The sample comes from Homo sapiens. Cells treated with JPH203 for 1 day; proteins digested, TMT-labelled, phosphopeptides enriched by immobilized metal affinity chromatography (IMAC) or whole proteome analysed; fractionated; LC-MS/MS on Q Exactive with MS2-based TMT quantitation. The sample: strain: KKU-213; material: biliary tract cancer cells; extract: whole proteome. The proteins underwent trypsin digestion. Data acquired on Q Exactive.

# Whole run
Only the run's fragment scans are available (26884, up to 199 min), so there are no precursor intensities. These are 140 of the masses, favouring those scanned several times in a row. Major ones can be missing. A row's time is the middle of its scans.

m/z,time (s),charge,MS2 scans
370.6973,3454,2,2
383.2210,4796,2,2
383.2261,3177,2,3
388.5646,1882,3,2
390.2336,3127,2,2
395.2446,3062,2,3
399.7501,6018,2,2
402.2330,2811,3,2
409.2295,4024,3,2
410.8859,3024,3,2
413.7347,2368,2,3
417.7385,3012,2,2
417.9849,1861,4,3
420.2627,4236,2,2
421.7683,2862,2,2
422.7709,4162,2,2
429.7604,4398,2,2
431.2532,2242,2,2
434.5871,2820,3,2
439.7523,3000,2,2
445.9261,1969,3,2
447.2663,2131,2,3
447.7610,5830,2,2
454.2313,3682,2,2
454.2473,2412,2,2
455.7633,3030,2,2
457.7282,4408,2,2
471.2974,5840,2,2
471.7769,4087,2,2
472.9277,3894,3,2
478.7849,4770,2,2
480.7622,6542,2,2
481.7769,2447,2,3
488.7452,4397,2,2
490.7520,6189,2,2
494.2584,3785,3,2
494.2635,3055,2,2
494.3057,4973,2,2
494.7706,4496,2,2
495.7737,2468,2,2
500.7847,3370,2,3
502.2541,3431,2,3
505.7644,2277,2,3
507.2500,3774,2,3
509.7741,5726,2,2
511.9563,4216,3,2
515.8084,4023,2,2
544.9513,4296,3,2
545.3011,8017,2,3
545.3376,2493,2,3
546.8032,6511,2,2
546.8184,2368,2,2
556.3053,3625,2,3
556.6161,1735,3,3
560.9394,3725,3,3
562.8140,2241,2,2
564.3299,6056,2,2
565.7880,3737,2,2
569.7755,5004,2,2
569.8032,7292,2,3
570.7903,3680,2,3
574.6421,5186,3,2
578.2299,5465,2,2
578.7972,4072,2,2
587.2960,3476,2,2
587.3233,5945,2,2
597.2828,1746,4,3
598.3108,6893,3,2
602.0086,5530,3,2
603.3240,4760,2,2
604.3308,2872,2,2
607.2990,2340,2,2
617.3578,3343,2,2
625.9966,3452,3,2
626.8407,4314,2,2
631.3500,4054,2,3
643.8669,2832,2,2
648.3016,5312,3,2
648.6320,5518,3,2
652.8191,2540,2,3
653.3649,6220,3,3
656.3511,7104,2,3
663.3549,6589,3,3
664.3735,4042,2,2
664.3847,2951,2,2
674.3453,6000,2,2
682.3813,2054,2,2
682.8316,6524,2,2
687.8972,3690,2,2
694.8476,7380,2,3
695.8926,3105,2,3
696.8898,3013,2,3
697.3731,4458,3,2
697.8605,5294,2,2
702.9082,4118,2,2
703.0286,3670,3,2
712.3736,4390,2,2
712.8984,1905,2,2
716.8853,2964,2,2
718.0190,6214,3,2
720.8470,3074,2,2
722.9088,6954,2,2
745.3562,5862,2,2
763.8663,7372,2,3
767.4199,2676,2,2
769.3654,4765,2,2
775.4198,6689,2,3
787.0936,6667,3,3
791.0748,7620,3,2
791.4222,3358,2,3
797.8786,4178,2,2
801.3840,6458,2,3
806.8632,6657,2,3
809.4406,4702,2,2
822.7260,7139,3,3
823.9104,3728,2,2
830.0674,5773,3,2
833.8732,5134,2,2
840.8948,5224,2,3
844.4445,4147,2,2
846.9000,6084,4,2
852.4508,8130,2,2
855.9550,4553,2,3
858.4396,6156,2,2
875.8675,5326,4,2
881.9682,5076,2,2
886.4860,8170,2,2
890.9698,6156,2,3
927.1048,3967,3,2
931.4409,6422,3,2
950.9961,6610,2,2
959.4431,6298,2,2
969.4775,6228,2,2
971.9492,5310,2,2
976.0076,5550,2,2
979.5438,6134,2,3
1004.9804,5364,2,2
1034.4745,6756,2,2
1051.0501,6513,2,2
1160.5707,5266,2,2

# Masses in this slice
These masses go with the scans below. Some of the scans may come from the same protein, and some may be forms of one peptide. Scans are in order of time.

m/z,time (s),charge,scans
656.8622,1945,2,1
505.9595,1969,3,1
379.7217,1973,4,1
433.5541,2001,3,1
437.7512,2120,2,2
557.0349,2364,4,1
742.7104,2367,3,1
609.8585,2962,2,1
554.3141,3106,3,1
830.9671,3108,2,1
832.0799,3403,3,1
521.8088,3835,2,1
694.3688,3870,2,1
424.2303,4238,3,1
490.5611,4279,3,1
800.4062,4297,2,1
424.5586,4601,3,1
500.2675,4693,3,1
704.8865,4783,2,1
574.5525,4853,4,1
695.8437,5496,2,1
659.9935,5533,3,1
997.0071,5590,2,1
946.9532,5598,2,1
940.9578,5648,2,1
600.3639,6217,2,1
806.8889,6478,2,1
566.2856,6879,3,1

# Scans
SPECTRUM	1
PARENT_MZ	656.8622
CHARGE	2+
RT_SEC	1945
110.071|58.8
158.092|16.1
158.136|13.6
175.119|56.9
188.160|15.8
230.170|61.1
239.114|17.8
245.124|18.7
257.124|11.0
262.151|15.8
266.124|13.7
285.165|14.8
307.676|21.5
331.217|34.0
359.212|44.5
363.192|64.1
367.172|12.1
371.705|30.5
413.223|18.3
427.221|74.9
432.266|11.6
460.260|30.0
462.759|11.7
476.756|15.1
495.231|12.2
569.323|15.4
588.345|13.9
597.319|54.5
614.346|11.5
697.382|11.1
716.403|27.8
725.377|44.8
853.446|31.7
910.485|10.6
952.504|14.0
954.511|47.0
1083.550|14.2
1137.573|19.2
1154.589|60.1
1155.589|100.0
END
Call: [TMT6plex]-ETHQQVVSR
Conf.: 0.99
Protein: Na(+)/H(+) exchange regulatory cofactor NHE-RF1 (NHERF1, O14745)
Explained peaks: 427.221 (b5^2); 363.192 (b4^2); 230.170 (tag ion); 110.071 (imm. H); 175.119 (y1); 597.319 (b3); 954.511 (y8); 725.377 (b4); 359.212 (b1); 331.217 (a1); 460.260 (b2); 716.403 (y6); 245.124 (y2-NH3); 239.114 (int(TH)); 158.092 (y1-NH3); 262.151 (y2); 569.323 (a3); 476.756 (b6^2); 952.504 (b6); 588.345 (y5); 266.124 (int(HQ)); 495.231 (int(THQQ)); 367.172 (int(THQ)); 432.266 (a2); 697.382 (a4); 257.124 (int(QQ))

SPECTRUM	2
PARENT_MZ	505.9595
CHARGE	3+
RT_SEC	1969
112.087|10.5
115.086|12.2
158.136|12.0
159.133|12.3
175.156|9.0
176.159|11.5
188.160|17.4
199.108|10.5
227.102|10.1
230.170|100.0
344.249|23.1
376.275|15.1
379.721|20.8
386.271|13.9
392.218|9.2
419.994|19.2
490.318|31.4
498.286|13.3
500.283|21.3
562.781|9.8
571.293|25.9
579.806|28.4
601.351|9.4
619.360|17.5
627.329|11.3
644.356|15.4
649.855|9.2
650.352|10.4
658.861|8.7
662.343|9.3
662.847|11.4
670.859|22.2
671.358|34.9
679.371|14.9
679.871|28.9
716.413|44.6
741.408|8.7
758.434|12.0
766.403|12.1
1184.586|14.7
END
Call: [TMT6plex]-REERPENK[TMT6plex]
Conf.: 0.99
Protein: Protein PRRC2C (PRRC2C, Q9Y520)
Explained peaks: 230.170 (tag ion); 716.413 (y4); 490.318 (y2); 500.283 (precursor-NH3^3); 619.360 (y3); 644.356 (b3); 376.275 (y1); 386.271 (b1); 498.286 (b2-NH3); 758.434 (precursor^2); 627.329 (b3-NH3); 112.087 (imm. R-NH3); 601.351 (y3-H2O); 392.218 (b4-NH3^2)

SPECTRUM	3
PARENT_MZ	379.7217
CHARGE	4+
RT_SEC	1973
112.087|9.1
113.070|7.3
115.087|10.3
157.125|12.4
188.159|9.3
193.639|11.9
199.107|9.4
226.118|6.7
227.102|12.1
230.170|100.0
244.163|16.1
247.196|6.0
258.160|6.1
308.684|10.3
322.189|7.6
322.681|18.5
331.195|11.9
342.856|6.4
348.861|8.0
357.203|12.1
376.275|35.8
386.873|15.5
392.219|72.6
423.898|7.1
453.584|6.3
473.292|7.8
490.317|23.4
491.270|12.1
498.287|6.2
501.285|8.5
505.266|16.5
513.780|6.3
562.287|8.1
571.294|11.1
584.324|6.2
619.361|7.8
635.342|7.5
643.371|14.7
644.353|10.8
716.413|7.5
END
The same neutral mass as scan 2, in a different charge state and at about the same time. Shared peaks include scan 2's b3, y1, y2, y3 and y4.
Call: [TMT6plex]-REERPENK[TMT6plex]
Conf.: 0.99
Protein: Protein PRRC2C (PRRC2C, Q9Y520)
Explained peaks: 230.170 (tag ion); 392.219 (b4-NH3^2); 376.275 (y1); 490.317 (y2); 322.681 (b3^2); 505.266 (b6-NH3^2); 227.102 (int(PE)); 193.639 (b1^2); 644.353 (b3); 199.107 (int(PE-CO)); 112.087 (imm. R-NH3); 501.285 (y6^2); 562.287 (b7-NH3^2); 619.361 (y3); 473.292 (y2-NH3); 716.413 (y4); 342.856 (b6^3); 513.780 (b6^2); 498.287 (b2-NH3); 258.160 (b2^2)

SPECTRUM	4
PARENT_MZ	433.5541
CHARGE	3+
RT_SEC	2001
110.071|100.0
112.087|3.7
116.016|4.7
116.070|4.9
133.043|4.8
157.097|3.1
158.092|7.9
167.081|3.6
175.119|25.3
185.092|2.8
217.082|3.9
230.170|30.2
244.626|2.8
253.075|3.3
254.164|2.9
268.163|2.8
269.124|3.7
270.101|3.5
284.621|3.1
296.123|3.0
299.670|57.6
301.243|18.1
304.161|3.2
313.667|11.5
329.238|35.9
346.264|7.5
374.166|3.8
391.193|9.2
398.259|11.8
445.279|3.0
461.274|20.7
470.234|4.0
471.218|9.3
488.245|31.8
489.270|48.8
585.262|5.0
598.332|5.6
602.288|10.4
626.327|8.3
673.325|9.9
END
Call: [TMT6plex]-VC[Carbamidomethyl]HANPSER
Conf.: 0.99
Protein: Coatomer subunit beta (COPB1, P53618)
Explained peaks: 110.071 (imm. H); 489.270 (b2); 329.238 (b1); 488.245 (y4); 230.170 (tag ion); 175.119 (y1); 461.274 (a2); 301.243 (a1); 313.667 (b3^2); 602.288 (y5); 673.325 (y6); 471.218 (y4-NH3); 391.193 (y3); 626.327 (b3); 158.092 (y1-NH3); 598.332 (a3); 585.262 (y5-NH3); 133.043 (imm. C(cam)); 470.234 (y4-H2O); 217.082 (int(SE)); 374.166 (y3-NH3); 112.087 (imm. R-NH3); 167.081 (int(PS-H2O)); 304.161 (y2); 157.097 (int(PS-CO)); 185.092 (int(PS)); 244.626 (y4^2)

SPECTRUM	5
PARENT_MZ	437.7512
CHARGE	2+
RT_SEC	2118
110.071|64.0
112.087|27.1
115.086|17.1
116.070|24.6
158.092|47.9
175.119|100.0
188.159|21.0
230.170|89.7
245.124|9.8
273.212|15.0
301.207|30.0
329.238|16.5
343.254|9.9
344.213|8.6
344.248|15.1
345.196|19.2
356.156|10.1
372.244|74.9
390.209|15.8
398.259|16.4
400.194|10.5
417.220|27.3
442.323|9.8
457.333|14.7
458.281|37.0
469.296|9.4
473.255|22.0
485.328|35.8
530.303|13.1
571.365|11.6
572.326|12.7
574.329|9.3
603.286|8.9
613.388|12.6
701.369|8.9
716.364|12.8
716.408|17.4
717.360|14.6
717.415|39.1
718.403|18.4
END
Call: no confident match

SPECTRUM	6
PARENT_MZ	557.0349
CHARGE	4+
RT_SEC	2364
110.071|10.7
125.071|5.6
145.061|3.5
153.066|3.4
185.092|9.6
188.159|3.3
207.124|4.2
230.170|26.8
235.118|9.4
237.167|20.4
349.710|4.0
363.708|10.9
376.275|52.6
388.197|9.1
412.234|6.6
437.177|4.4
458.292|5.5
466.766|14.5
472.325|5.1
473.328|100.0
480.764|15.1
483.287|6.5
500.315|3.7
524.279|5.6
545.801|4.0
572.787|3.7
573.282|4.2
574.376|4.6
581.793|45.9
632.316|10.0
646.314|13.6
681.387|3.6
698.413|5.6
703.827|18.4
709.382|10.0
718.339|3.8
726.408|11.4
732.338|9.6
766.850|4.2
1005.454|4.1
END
Call: [TMT6plex]-NRPEPHSDEN[Deamidated]GSTTPK[TMT6plex]
Conf.: 0.99
Protein: CCAAT/enhancer-binding protein zeta (CEBPZ, Q03701)
Explained peaks: 473.328 (y2); 376.275 (y1); 581.793 (b8^2); 230.170 (tag ion); 237.167 (y2^2); 703.827 (b10^2); 480.764 (b6^2); 646.314 (b9^2); 726.408 (b4); 363.708 (b4^2); 110.071 (imm. H); 709.382 (b4-NH3); 732.338 (b11^2); 235.118 (int(PH)); 388.197 (b8^3); 412.234 (b5^2); 483.287 (b2-NH3); 524.279 (b7^2); 698.413 (a4); 574.376 (y3); 437.177 (int(PHSD)); 207.124 (int(PH-CO)); 573.282 (b8-NH3^2); 766.850 (b12-H2O^2); 500.315 (b2); 572.787 (b8-H2O^2); 145.061 (int(GS))

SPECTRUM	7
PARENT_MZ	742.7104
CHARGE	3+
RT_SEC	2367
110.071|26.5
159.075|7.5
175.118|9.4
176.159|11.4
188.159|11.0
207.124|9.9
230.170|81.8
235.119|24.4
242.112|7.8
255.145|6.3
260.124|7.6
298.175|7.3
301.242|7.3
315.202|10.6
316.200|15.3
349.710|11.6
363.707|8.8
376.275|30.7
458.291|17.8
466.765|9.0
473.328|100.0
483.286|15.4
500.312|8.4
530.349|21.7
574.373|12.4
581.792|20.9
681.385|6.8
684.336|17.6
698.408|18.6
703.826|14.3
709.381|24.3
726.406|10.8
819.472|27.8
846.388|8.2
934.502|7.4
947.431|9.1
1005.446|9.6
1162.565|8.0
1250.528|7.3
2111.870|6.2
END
Call: [TMT6plex]-NRPEPHSDEN[Deamidated]GSTTPK[TMT6plex] selected as M+1
Conf.: 0.85
Protein: CCAAT/enhancer-binding protein zeta (CEBPZ, Q03701)
Explained peaks: 473.328 (y2); 230.170 (tag ion); 376.275 (y1); 819.472 (y6); 110.071 (imm. H); 235.119 (int(PH)); 709.381 (b4-NH3); 581.792 (b8^2); 698.408 (a4); 483.286 (b2-NH3); 703.826 (b10^2); 574.373 (y3); 726.406 (b4); 207.124 (int(PH-CO)); 363.707 (b4^2); 500.312 (b2); 934.502 (y7)

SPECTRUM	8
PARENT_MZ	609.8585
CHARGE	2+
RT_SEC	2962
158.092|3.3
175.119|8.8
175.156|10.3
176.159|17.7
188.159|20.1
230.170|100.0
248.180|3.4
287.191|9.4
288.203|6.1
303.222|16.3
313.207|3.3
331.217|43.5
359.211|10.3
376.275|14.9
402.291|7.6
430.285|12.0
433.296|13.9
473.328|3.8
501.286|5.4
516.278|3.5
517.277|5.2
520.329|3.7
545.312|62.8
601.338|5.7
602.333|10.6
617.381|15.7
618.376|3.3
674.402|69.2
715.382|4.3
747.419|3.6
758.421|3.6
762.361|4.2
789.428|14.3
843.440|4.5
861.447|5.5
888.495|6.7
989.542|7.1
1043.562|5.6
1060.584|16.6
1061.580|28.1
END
Call: [TMT6plex]-TVDGPSGK[TMT6plex]
Conf.: 0.99
Protein: Glyceraldehyde-3-phosphate dehydrogenase (GAPDH, P04406)
Explained peaks: 230.170 (tag ion); 674.402 (y5); 545.312 (b3); 331.217 (b1); 303.222 (a1); 617.381 (y4); 376.275 (y1); 789.428 (y6); 433.296 (y2); 430.285 (b2); 602.333 (b4); 402.291 (a2); 888.495 (y7); 601.338 (precursor-NH3^2); 843.440 (b7); 520.329 (y3)

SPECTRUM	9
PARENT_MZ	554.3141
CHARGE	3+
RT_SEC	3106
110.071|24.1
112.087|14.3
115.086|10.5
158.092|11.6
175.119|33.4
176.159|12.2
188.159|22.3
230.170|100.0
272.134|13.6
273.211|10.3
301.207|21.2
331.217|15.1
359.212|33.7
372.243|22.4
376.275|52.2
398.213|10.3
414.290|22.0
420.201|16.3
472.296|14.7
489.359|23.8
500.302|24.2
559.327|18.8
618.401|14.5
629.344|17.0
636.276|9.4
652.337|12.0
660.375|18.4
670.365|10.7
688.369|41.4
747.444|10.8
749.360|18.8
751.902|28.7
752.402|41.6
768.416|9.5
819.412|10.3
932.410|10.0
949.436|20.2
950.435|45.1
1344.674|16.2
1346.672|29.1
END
Call: [TMT6plex]-AAQEREEELK[TMT6plex]
Conf.: 0.99
Protein: PALM2-AKAP2 fusion protein (PALM2AKAP2, Q9Y2D5)
Explained peaks: 230.170 (tag ion); 376.275 (y1); 500.302 (b3); 489.359 (y2); 372.243 (b2); 301.207 (b1); 629.344 (b4); 618.401 (y3); 112.087 (imm. R-NH3); 747.444 (y4); 273.211 (a1); 768.416 (b5-NH3)

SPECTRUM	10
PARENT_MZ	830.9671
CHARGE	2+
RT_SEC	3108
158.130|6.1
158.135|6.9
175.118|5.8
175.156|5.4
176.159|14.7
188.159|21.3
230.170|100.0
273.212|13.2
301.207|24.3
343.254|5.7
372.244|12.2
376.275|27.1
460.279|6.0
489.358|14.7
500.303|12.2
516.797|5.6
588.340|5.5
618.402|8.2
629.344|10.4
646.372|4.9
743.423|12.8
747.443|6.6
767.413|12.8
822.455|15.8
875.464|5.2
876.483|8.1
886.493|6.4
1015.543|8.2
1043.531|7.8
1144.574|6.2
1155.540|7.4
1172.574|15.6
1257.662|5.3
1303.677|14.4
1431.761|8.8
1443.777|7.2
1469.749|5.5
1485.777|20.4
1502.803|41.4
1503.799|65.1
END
Same neutral mass as scan 9, at another charge and at about the same time. Shared peaks include scan 9's b1, b2, b3, b4, y1, y2, y3 and y4.
Call: [TMT6plex]-AAQEREEELK[TMT6plex]
Conf.: 0.99
Protein: PALM2-AKAP2 fusion protein (PALM2AKAP2, Q9Y2D5)
Explained peaks: 230.170 (tag ion); 376.275 (y1); 301.207 (b1); 822.455 (precursor-NH3^2); 1172.574 (b8); 489.358 (y2); 273.212 (a1); 372.244 (b2); 500.303 (b3); 629.344 (b4); 1015.543 (a7); 618.402 (y3); 876.483 (y5); 1043.531 (b7); 1155.540 (b8-NH3); 747.443 (y4); 1144.574 (a8); 516.797 (y6^2)

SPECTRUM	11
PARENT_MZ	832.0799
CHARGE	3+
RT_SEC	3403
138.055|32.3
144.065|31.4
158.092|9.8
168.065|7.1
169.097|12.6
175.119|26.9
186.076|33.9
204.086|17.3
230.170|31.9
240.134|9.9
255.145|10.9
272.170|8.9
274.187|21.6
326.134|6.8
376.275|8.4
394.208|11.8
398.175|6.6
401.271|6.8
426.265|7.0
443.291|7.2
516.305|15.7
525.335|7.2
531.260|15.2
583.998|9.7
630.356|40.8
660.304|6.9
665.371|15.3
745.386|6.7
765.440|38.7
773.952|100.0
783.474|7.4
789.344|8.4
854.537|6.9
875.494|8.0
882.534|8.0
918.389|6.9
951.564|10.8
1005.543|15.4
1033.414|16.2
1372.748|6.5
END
Call: [TMT6plex]-GRVPT[Glycan:O-HexNAc1Hex1NeuAc2]AAPPAQPR
Conf.: 0.90
Protein: Alpha-1,3-mannosyl-glycoprotein 2-beta-N-acetylglucosaminyltransferase (MGAT1, P26572)
Explained peaks: 773.952 (Y0^2); 186.076 (ox HexNAc-H2O); 138.055 (ox HexNAc fragment); 230.170 (tag ion); 144.065 (ox HexNAc fragment); 175.119 (y1); 204.086 (ox HexNAc); 516.305 (Y0^3); 1005.543 (y10); 665.371 (y6); 169.097 (int(AP)); 394.208 (int(PPAQ)); 255.145 (y2-NH3); 240.134 (int(AAP)); 158.092 (y1-NH3); 583.998 (Y1^3); 272.170 (y2); 882.534 (b7); 875.494 (Y1^2); 525.335 (b3-NH3); 443.291 (b2); 168.065 (ox HexNAc-2H2O); 426.265 (b2-NH3); 854.537 (a7)

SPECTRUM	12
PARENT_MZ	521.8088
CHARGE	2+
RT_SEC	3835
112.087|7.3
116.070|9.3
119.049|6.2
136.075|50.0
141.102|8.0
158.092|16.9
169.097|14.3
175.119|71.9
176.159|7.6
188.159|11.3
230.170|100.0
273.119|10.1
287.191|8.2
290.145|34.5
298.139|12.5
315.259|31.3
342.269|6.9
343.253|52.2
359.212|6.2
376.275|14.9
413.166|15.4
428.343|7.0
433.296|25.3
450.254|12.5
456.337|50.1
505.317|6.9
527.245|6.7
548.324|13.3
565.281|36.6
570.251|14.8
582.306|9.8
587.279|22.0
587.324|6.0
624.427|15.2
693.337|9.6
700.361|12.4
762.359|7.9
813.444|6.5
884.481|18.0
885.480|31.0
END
Call: [TMT6plex]-ILPAEDR
Conf.: 0.99
Protein: PALM2-AKAP2 fusion protein (PALM2AKAP2, Q9Y2D5)
Explained peaks: 230.170 (tag ion); 175.119 (y1); 343.253 (b1); 456.337 (b2); 290.145 (y2); 315.259 (a1); 587.279 (y5); 158.092 (y1-NH3); 413.166 (int(PAED)); 624.427 (b4); 570.251 (y5-NH3); 169.097 (int(PA)); 298.139 (int(PAE)); 700.361 (y6); 273.119 (y2-NH3); 141.102 (int(PA-CO)); 112.087 (imm. R-NH3); 428.343 (a2)

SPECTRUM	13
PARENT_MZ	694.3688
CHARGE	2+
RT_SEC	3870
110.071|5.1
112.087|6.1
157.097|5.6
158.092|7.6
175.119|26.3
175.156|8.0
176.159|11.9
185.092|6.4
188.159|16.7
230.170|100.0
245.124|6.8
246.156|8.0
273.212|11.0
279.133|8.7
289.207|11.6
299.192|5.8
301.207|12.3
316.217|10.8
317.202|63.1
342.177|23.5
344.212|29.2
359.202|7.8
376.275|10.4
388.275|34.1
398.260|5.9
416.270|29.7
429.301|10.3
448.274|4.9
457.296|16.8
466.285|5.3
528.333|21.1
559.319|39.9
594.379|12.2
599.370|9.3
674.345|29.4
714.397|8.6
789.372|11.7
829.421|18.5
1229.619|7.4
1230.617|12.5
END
Call: [TMT6plex]-NLAAN[Deamidated]DLSPSR
Conf.: 0.90
Protein: 5-cytosine rRNA methyltransferase NSUN4 (NSUN4, Q96CB9)
Explained peaks: 230.170 (tag ion); 559.319 (y5); 674.345 (y6); 344.212 (b1); 175.119 (y1); 342.177 (y3-NH3); 528.333 (b3); 829.421 (b6); 457.296 (b2); 789.372 (y7); 316.217 (a1); 429.301 (a2); 599.370 (b4); 714.397 (b5); 359.202 (y3); 158.092 (y1-NH3); 245.124 (y2-NH3); 185.092 (int(SP)); 112.087 (imm. R-NH3); 157.097 (int(SP-CO))

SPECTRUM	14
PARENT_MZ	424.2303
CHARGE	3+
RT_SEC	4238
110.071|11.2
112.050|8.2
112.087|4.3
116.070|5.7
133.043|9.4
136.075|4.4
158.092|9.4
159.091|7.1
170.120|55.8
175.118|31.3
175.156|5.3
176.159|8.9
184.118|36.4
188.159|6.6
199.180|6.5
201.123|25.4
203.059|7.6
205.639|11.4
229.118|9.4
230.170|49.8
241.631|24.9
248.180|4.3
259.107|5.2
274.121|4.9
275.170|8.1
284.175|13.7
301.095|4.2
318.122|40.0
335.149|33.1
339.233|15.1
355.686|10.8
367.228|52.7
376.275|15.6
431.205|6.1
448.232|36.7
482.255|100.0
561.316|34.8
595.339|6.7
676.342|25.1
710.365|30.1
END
Call: [TMT6plex]-HDLDLIC[Carbamidomethyl]R
Conf.: 0.99
Protein: Serine/threonine-protein phosphatase PP1-gamma catalytic subunit (PPP1CC, P36873) (or a close relative)
Explained peaks: 482.255 (b2); 367.228 (b1); 230.170 (tag ion); 318.122 (y2-NH3); 448.232 (y3); 184.118 (b1^2); 561.316 (y4); 335.149 (y2); 175.118 (y1); 710.365 (b4); 201.123 (int(DL-CO)); 676.342 (y5); 241.631 (b2^2); 339.233 (a1); 110.071 (imm. H); 355.686 (b4^2); 158.092 (y1-NH3); 229.118 (int(DL)); 133.043 (imm. C(cam)); 595.339 (b3); 431.205 (y3-NH3); 274.121 (int(IC[Carbamidomethyl])); 112.087 (imm. R-NH3)

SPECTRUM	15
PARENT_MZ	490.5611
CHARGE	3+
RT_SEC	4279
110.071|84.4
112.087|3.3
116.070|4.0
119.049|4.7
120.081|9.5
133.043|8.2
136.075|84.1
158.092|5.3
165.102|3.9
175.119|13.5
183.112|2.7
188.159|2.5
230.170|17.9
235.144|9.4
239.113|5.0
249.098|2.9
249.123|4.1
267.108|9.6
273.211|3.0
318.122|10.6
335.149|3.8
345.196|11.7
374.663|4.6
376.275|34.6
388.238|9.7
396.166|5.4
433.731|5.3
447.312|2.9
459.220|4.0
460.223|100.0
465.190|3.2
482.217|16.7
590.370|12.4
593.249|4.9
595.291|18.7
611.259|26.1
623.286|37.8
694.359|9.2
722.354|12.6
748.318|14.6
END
Call: [TMT6plex]-DDYVHEFC[Carbamidomethyl]R
Conf.: 0.99
Protein: NEDD8-activating enzyme E1 regulatory subunit (NAE1, Q13564)
Explained peaks: 460.223 (b2); 110.071 (imm. H); 136.075 (imm. Y); 623.286 (b3); 611.259 (y4); 595.291 (a3); 230.170 (tag ion); 482.217 (y3); 748.318 (y5); 175.119 (y1); 722.354 (b4); 345.196 (b1); 318.122 (y2-NH3); 267.108 (int(HE)); 120.081 (imm. F); 694.359 (a4); 133.043 (imm. C(cam)); 158.092 (y1-NH3); 239.113 (int(HE-CO)); 593.249 (y4-H2O); 374.663 (y5^2); 335.149 (y2); 112.087 (imm. R-NH3); 465.190 (y3-NH3); 249.098 (int(HE-H2O))

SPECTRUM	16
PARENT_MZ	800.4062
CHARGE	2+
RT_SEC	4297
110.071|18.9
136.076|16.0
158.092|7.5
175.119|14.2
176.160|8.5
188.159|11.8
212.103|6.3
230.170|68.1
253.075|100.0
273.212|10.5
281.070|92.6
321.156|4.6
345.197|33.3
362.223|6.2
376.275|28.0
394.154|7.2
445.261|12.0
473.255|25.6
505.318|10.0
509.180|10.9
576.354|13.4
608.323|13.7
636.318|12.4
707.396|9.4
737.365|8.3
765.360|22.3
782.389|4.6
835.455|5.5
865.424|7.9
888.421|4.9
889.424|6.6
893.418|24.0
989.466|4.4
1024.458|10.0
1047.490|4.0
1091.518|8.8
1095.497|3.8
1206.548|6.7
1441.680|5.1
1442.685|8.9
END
Call: [TMT6plex]-DQYEQMAEK[TMT6plex]
Conf.: 0.99
Protein: Keratin, type I cytoskeletal 16 (KRT16, P08779) (or a close relative), a common contaminant
Explained peaks: 230.170 (tag ion); 345.197 (b1); 376.275 (y1); 473.255 (b2); 893.418 (b5); 765.360 (b4); 136.076 (imm. Y); 608.323 (a3); 576.354 (y3); 636.318 (b3); 445.261 (a2); 1024.458 (b6); 505.318 (y2); 707.396 (y4); 737.365 (a4); 865.424 (a5); 835.455 (y5); 1095.497 (b7)

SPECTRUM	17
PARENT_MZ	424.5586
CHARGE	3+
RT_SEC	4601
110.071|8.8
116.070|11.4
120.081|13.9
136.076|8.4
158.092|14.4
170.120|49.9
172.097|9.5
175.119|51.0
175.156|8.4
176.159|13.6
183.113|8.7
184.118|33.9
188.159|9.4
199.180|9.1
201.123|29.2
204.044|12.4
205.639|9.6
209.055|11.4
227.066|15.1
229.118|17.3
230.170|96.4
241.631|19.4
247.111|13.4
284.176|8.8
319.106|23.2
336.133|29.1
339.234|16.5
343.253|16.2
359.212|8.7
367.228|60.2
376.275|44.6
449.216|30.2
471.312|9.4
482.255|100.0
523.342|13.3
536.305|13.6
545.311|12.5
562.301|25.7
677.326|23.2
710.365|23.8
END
Call: no peptide assigned

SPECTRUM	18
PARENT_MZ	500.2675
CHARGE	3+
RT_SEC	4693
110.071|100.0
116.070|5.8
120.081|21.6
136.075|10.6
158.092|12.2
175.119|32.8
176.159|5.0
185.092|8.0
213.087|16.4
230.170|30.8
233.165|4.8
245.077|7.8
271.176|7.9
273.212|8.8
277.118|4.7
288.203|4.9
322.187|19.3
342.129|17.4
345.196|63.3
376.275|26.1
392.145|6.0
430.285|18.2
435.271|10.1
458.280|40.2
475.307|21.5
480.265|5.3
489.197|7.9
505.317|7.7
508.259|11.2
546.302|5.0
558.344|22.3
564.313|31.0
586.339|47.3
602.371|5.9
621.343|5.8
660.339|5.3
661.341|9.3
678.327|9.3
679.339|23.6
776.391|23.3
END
Call: [TMT6plex]-DLQHPN[Deamidated]EFIR
Conf.: 0.99
Protein: Coatomer subunit beta (COPB1, P53618)
Explained peaks: 110.071 (imm. H); 345.196 (b1); 586.339 (b3); 458.280 (b2); 175.119 (y1); 564.313 (y4); 230.170 (tag ion); 679.339 (y5); 776.391 (y6); 558.344 (a3); 120.081 (imm. F); 430.285 (a2); 342.129 (int(PN[Deamidated]E)); 213.087 (int(PN[Deamidated])); 158.092 (y1-NH3); 435.271 (y3); 185.092 (int(PN[Deamidated]-CO)); 489.197 (int(PN[Deamidated]EF)); 271.176 (y2-NH3); 245.077 (int(N[Deamidated]E)); 392.145 (int(N[Deamidated]EF)); 546.302 (y4-H2O); 288.203 (y2); 277.118 (int(EF))

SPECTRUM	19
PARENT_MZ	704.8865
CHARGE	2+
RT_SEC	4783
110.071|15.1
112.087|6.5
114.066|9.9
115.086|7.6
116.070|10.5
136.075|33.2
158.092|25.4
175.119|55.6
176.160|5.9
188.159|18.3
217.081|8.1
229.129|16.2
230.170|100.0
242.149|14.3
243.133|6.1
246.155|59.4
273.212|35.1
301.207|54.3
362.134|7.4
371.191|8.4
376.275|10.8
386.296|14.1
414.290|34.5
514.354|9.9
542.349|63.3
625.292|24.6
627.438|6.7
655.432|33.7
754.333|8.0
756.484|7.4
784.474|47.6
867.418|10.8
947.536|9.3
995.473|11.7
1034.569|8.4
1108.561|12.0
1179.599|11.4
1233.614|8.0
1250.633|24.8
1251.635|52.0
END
Call: [TMT6plex]-AIQLEYSEAR
Conf.: 0.99
Protein: 26S proteasome non-ATPase regulatory subunit 3 (PSMD3, O43242)
Explained peaks: 230.170 (tag ion); 542.349 (b3); 246.155 (y2); 175.119 (y1); 301.207 (b1); 784.474 (b5); 273.212 (a1); 414.290 (b2); 655.432 (b4); 136.075 (imm. Y); 158.092 (y1-NH3); 625.292 (y5); 229.129 (y2-NH3); 242.149 (int(IQ)); 386.296 (a2); 1108.561 (y9); 995.473 (y8); 867.418 (y7); 514.354 (a3); 947.536 (b6); 371.191 (int(QLE)); 1034.569 (b7); 217.081 (int(SE)); 754.333 (y6); 756.484 (a5); 627.438 (a4); 112.087 (imm. R-NH3); 243.133 (int(LE))

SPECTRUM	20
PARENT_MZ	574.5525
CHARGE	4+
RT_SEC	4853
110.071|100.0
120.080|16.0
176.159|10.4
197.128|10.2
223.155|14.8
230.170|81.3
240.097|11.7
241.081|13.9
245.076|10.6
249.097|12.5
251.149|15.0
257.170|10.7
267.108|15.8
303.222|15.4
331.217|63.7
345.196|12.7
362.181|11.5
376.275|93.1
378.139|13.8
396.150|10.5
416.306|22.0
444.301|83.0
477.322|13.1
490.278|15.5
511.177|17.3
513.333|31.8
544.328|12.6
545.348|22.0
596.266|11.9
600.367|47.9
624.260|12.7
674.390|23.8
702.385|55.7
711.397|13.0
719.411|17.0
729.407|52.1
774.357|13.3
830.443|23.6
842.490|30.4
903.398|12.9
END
Call: [TMT6plex]-TIEEQLDEEHLESHK[TMT6plex]
Conf.: 0.99
Protein: PALM2-AKAP2 fusion protein (PALM2AKAP2, Q9Y2D5)
Explained peaks: 110.071 (imm. H); 376.275 (y1); 444.301 (b2); 230.170 (tag ion); 331.217 (b1); 702.385 (b4); 729.407 (y4); 600.367 (y3); 513.333 (y2); 842.490 (y5); 674.390 (a4); 830.443 (b5); 416.306 (a2); 545.348 (a3); 511.177 (int(DEEH)); 267.108 (int(EH)); 490.278 (y6^2); 303.222 (a1); 251.149 (int(HL)); 223.155 (int(HL-CO)); 378.139 (int(EEH-H2O)); 711.397 (y4-H2O); 249.097 (int(EH-H2O)); 257.170 (y2^2); 245.076 (int(DE)); 396.150 (int(EEH))

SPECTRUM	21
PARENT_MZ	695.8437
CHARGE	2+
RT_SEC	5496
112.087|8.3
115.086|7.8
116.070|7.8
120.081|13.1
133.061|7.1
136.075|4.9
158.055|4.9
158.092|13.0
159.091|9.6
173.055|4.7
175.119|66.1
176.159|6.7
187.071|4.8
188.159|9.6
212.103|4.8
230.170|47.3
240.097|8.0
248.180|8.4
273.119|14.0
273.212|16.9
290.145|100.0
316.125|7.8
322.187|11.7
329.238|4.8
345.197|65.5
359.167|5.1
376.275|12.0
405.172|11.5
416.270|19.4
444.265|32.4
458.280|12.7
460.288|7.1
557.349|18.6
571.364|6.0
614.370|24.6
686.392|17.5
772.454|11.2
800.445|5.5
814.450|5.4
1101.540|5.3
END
Call: [TMT6plex]-DVLGWGEN[Deamidated]DR
Conf.: 0.99
Protein: Serine/threonine-protein phosphatase PP1-gamma catalytic subunit (PPP1CC, P36873)
Explained peaks: 290.145 (y2); 175.119 (y1); 345.197 (b1); 230.170 (tag ion); 444.265 (b2); 614.370 (b4); 416.270 (a2); 557.349 (b3); 273.119 (y2-NH3); 158.092 (y1-NH3); 405.172 (y3); 772.454 (a5); 159.091 (imm. W); 112.087 (imm. R-NH3); 800.445 (b5); 1101.540 (b8); 187.071 (int(GE))

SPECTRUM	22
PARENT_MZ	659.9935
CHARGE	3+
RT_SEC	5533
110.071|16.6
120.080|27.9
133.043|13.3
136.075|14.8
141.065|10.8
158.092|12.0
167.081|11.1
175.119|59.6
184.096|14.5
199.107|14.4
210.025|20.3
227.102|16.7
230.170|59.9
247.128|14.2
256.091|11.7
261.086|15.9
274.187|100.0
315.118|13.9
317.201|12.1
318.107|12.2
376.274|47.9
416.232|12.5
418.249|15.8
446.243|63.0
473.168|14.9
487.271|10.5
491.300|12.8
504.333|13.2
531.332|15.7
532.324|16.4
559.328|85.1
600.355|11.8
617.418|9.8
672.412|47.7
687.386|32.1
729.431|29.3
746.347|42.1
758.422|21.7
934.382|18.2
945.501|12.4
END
Call: [TMT6plex]-SELLGTDSAEPEMDVR
Conf.: 0.99
Protein: Vesicle transport protein USE1 (USE1, Q9NZ43)
Explained peaks: 274.187 (y2); 559.328 (b3); 446.243 (b2); 230.170 (tag ion); 175.119 (y1); 672.412 (b4); 746.347 (y6); 729.431 (b5); 227.102 (int(EP)); 418.249 (a2); 531.332 (a3); 473.168 (int(PEMD)); 199.107 (int(EP-CO)); 945.501 (b7); 317.201 (b1); 158.092 (y1-NH3)

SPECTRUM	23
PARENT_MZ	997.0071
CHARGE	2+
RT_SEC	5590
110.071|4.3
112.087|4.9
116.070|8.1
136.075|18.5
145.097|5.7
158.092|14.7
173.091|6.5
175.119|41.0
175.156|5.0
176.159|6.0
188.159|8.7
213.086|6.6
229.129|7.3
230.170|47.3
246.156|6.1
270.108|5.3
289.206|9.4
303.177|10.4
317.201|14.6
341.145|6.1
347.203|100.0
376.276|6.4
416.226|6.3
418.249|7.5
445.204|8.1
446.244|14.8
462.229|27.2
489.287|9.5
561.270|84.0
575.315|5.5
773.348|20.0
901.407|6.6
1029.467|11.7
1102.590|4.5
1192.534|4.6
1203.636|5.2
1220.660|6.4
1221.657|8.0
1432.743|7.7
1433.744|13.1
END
Call: [TMT6plex]-SEDPDQQYLILN[Deamidated]TAR
Conf.: 0.99
Protein: Vacuolar protein sorting-associated protein 35 (VPS35, Q96QK1)
Explained peaks: 347.203 (y3); 561.270 (b3); 230.170 (tag ion); 175.119 (y1); 462.229 (y4); 773.348 (b5); 136.075 (imm. Y); 446.244 (b2); 158.092 (y1-NH3); 317.201 (b1); 1433.744 (y12+i); 1029.467 (b7); 289.206 (a1); 445.204 (y4-NH3); 1221.657 (y10+i); 1432.743 (y12); 418.249 (a2); 229.129 (y2-NH3); 901.407 (b6); 213.086 (int(DP)); 173.091 (int(TA)); 1220.660 (y10); 246.156 (y2); 341.145 (int(PDQ)); 145.097 (int(TA-CO)); 575.315 (y5); 1203.636 (y10-NH3); 112.087 (imm. R-NH3); 1192.534 (b8)

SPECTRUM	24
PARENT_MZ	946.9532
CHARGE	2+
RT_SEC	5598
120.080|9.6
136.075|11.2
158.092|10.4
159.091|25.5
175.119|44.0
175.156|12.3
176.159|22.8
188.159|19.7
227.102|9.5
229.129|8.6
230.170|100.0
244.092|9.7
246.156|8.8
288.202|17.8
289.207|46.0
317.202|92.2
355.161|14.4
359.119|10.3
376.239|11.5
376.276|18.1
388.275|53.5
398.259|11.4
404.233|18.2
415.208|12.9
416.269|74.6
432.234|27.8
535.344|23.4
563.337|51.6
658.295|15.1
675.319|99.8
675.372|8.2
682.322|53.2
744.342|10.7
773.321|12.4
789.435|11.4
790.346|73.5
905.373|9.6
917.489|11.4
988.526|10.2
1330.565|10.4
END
Call: [TMT6plex]-SVFPEQAN[Deamidated]N[Deamidated]NEWAR
Conf.: 0.99
Protein: 26S proteasome non-ATPase regulatory subunit 3 (PSMD3, O43242)
Explained peaks: 230.170 (tag ion); 675.319 (y5); 317.202 (b1); 416.269 (b2); 790.346 (y6); 388.275 (a2); 563.337 (b3); 289.207 (a1); 175.119 (y1); 432.234 (y3); 159.091 (imm. W); 535.344 (a3); 658.295 (y5-NH3); 355.161 (int(PEQ)); 415.208 (y3-NH3); 773.321 (y6-NH3); 398.259 (b2-H2O); 917.489 (b6); 789.435 (b5); 1330.565 (y11); 158.092 (y1-NH3); 359.119 (int(N[Deamidated]NE)); 988.526 (b7); 244.092 (int(NE)); 120.080 (imm. F); 905.373 (y7); 227.102 (int(PE)); 246.156 (y2); 229.129 (y2-NH3)

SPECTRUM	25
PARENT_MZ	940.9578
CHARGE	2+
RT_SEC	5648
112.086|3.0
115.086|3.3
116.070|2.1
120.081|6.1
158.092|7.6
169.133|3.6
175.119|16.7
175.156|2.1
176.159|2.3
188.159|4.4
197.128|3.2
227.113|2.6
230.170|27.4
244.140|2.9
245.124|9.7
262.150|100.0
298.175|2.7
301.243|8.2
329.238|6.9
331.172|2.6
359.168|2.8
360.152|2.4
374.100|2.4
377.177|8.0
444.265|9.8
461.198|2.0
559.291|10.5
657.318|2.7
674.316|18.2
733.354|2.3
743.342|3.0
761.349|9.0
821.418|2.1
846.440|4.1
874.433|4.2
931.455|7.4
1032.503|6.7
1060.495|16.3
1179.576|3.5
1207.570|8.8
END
Call: [TMT6plex]-VDDDSLGEFPVTN[Deamidated]SR
Conf.: 0.99
Protein: Zinc finger protein ubi-d4 (DPF2, Q92785)
Explained peaks: 262.150 (y2); 230.170 (tag ion); 674.316 (b4); 175.119 (y1); 1060.495 (b8); 559.291 (b3); 444.265 (b2); 245.124 (y2-NH3); 761.349 (b5); 1207.570 (b9); 301.243 (a1); 377.177 (y3); 158.092 (y1-NH3); 931.455 (b7); 329.238 (b1); 1032.503 (a8); 120.081 (imm. F); 874.433 (b6); 846.440 (a6); 169.133 (int(PV-CO)); 1179.576 (a9); 197.128 (int(PV)); 112.086 (imm. R-NH3); 743.342 (b5-H2O); 244.140 (y2-H2O); 359.168 (y3-H2O); 657.318 (y6-NH3); 298.175 (int(PVT)); 360.152 (y3-NH3); 733.354 (a5); 821.418 (y7); 461.198 (y4-NH3)

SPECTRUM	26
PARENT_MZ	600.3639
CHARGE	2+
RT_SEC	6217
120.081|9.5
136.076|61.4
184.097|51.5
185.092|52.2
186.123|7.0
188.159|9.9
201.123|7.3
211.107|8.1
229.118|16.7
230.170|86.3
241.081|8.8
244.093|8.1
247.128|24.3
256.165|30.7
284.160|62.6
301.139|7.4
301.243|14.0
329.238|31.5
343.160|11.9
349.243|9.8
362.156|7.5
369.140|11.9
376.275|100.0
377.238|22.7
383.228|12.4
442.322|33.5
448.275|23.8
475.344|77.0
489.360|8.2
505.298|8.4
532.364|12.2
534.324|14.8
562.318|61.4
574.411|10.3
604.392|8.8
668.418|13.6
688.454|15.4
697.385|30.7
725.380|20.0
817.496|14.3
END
Call: [Acetyl]-AAVVENVVK[TMT6plex]
Conf.: 0.99
Protein: Zinc finger protein ubi-d4 (DPF2, Q92785)
Explained peaks: 376.275 (y1); 230.170 (tag ion); 475.344 (y2); 284.160 (b3); 185.092 (b2); 256.165 (a3); 697.385 (a7); 725.380 (b7); 688.454 (y4); 817.496 (y5); 383.228 (b4); 343.160 (int(VEN)); 574.411 (y3)

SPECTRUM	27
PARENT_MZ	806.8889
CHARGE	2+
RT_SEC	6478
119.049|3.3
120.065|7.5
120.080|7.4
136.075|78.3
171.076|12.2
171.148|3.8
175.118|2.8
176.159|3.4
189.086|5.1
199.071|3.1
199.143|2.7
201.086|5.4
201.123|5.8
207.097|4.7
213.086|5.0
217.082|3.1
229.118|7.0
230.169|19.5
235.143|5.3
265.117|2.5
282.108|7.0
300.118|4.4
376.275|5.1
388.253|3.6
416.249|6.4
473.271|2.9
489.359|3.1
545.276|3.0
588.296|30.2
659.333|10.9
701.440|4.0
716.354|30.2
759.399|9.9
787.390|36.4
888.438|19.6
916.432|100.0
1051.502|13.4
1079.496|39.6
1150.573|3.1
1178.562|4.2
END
Call: [TMT6plex]-WGDAGAEYVVEST
Conf.: 0.99
Protein: Glyceraldehyde-3-phosphate dehydrogenase (GAPDH, P04406)
Explained peaks: 916.432 (b7); 136.075 (imm. Y); 1079.496 (b8); 787.390 (b6); 588.296 (b3); 716.354 (b5); 888.438 (a7); 230.169 (tag ion); 1051.502 (a8); 659.333 (b4); 759.399 (a6); 120.065 (y1); 229.118 (int(VE)); 416.249 (b1); 201.123 (int(VE-CO)); 201.086 (int(AE)); 189.086 (y2-H2O); 207.097 (y2); 1178.562 (b9); 171.148 (int(VV-CO)); 388.253 (a1); 199.071 (int(ES-H2O)); 217.082 (int(ES)); 1150.573 (a9); 473.271 (b2); 199.143 (int(VV))

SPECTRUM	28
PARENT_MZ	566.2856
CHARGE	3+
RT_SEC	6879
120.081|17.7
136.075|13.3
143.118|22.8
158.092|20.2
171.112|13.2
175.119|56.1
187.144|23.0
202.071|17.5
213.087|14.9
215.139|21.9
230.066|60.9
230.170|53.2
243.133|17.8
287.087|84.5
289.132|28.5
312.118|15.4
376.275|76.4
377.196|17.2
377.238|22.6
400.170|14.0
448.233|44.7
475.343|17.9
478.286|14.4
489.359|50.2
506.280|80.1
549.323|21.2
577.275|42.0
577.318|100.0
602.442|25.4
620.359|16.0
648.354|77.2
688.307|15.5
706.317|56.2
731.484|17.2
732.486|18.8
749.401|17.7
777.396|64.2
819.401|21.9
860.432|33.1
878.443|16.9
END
Call: [TMT6plex]-FEAAETLEEAAMR
Conf.: 0.99
Protein: Isoform N of Kinesin light chain 1 (KLC1, Q07866-6) (or a close relative)
Explained peaks: 577.318 (b3); 506.280 (b2); 648.354 (b4); 777.396 (b5); 706.317 (y6); 175.119 (y1); 230.170 (tag ion); 448.233 (y4); 577.275 (y5); 860.432 (b6-H2O); 289.132 (y2-NH3); 187.144 (int(TL-CO)); 377.238 (b1); 215.139 (int(TL)); 819.401 (y7); 549.323 (a3); 158.092 (y1-NH3); 243.133 (int(LE)); 749.401 (a5); 120.081 (imm. F); 377.196 (y3); 878.443 (b6); 620.359 (a4); 688.307 (y6-H2O); 478.286 (a2)

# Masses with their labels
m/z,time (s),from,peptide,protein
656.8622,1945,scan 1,[TMT6plex]-ETHQQVVSR,NHERF1
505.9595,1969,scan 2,[TMT6plex]-REERPENK[TMT6plex],PRRC2C
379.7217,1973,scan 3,[TMT6plex]-REERPENK[TMT6plex],PRRC2C
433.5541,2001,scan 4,[TMT6plex]-VC[Carbamidomethyl]HANPSER,COPB1
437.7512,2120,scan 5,not assigned,-
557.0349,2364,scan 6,[TMT6plex]-NRPEPHSDEN[Deamidated]GSTTPK[TMT6plex],CEBPZ
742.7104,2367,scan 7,[TMT6plex]-NRPEPHSDEN[Deamidated]GSTTPK[TMT6plex] selected as M+1,CEBPZ
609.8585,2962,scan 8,[TMT6plex]-TVDGPSGK[TMT6plex],GAPDH
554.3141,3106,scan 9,[TMT6plex]-AAQEREEELK[TMT6plex],PALM2AKAP2
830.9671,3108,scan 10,[TMT6plex]-AAQEREEELK[TMT6plex],PALM2AKAP2
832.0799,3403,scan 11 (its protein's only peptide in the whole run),[TMT6plex]-GRVPT[Glycan:O-HexNAc1Hex1NeuAc2]AAPPAQPR,MGAT1 (rests on one peptide)
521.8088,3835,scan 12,[TMT6plex]-ILPAEDR,PALM2AKAP2
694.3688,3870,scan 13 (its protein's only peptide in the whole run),[TMT6plex]-NLAAN[Deamidated]DLSPSR,NSUN4 (rests on one peptide)
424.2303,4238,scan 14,[TMT6plex]-HDLDLIC[Carbamidomethyl]R,PPP1CC (or a close relative)
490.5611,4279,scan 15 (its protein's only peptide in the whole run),[TMT6plex]-DDYVHEFC[Carbamidomethyl]R,NAE1 (rests on one peptide)
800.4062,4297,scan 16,[TMT6plex]-DQYEQMAEK[TMT6plex],"KRT16 (or a close relative), a contaminant"
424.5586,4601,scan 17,not assigned,-
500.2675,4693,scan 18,[TMT6plex]-DLQHPN[Deamidated]EFIR,COPB1
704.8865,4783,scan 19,[TMT6plex]-AIQLEYSEAR,PSMD3
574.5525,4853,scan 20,[TMT6plex]-TIEEQLDEEHLESHK[TMT6plex],PALM2AKAP2
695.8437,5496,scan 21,[TMT6plex]-DVLGWGEN[Deamidated]DR,PPP1CC
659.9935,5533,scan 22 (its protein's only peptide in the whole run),[TMT6plex]-SELLGTDSAEPEMDVR,USE1 (rests on one peptide)
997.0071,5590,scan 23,[TMT6plex]-SEDPDQQYLILN[Deamidated]TAR,VPS35
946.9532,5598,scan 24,[TMT6plex]-SVFPEQAN[Deamidated]N[Deamidated]NEWAR,PSMD3
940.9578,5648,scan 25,[TMT6plex]-VDDDSLGEFPVTN[Deamidated]SR,DPF2
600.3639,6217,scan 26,[Acetyl]-AAVVENVVK[TMT6plex],DPF2
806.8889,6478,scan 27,[TMT6plex]-WGDAGAEYVVEST,GAPDH
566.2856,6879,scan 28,[TMT6plex]-FEAAETLEEAAMR,KLC1 (or a close relative)

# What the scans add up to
- Scans 4 and 18: 2 peptides of Coatomer subunit beta (COPB1, P53618). These scans cover residues 108-117 and 234-242 of its 953 residues.
- Scans 8 and 27: 2 peptides of Glyceraldehyde-3-phosphate dehydrogenase (GAPDH, P04406). These scans cover residues 87-99 and 187-194 of its 335 residues.
- Scans 9, 10, 12 and 20: 3 peptides of PALM2-AKAP2 fusion protein (PALM2AKAP2, Q9Y2D5). These scans cover residues 480-494, 874-880 and 959-968 of its 1103 residues.
- Scans 14 and 21: 2 peptides of Serine/threonine-protein phosphatase PP1-gamma catalytic subunit (PPP1CC, P36873). These scans cover residues 212-221 and 239-246 of its 323 residues. 1 of the peptides could also come from a close relative.
- Scans 19 and 24: 2 peptides of 26S proteasome non-ATPase regulatory subunit 3 (PSMD3, O43242). These scans cover residues 274-287 and 297-306 of its 534 residues.
- Scans 25 and 26: 2 peptides of Zinc finger protein ubi-d4 (DPF2, Q92785). These scans cover residues 2-10 and 138-152 of its 391 residues.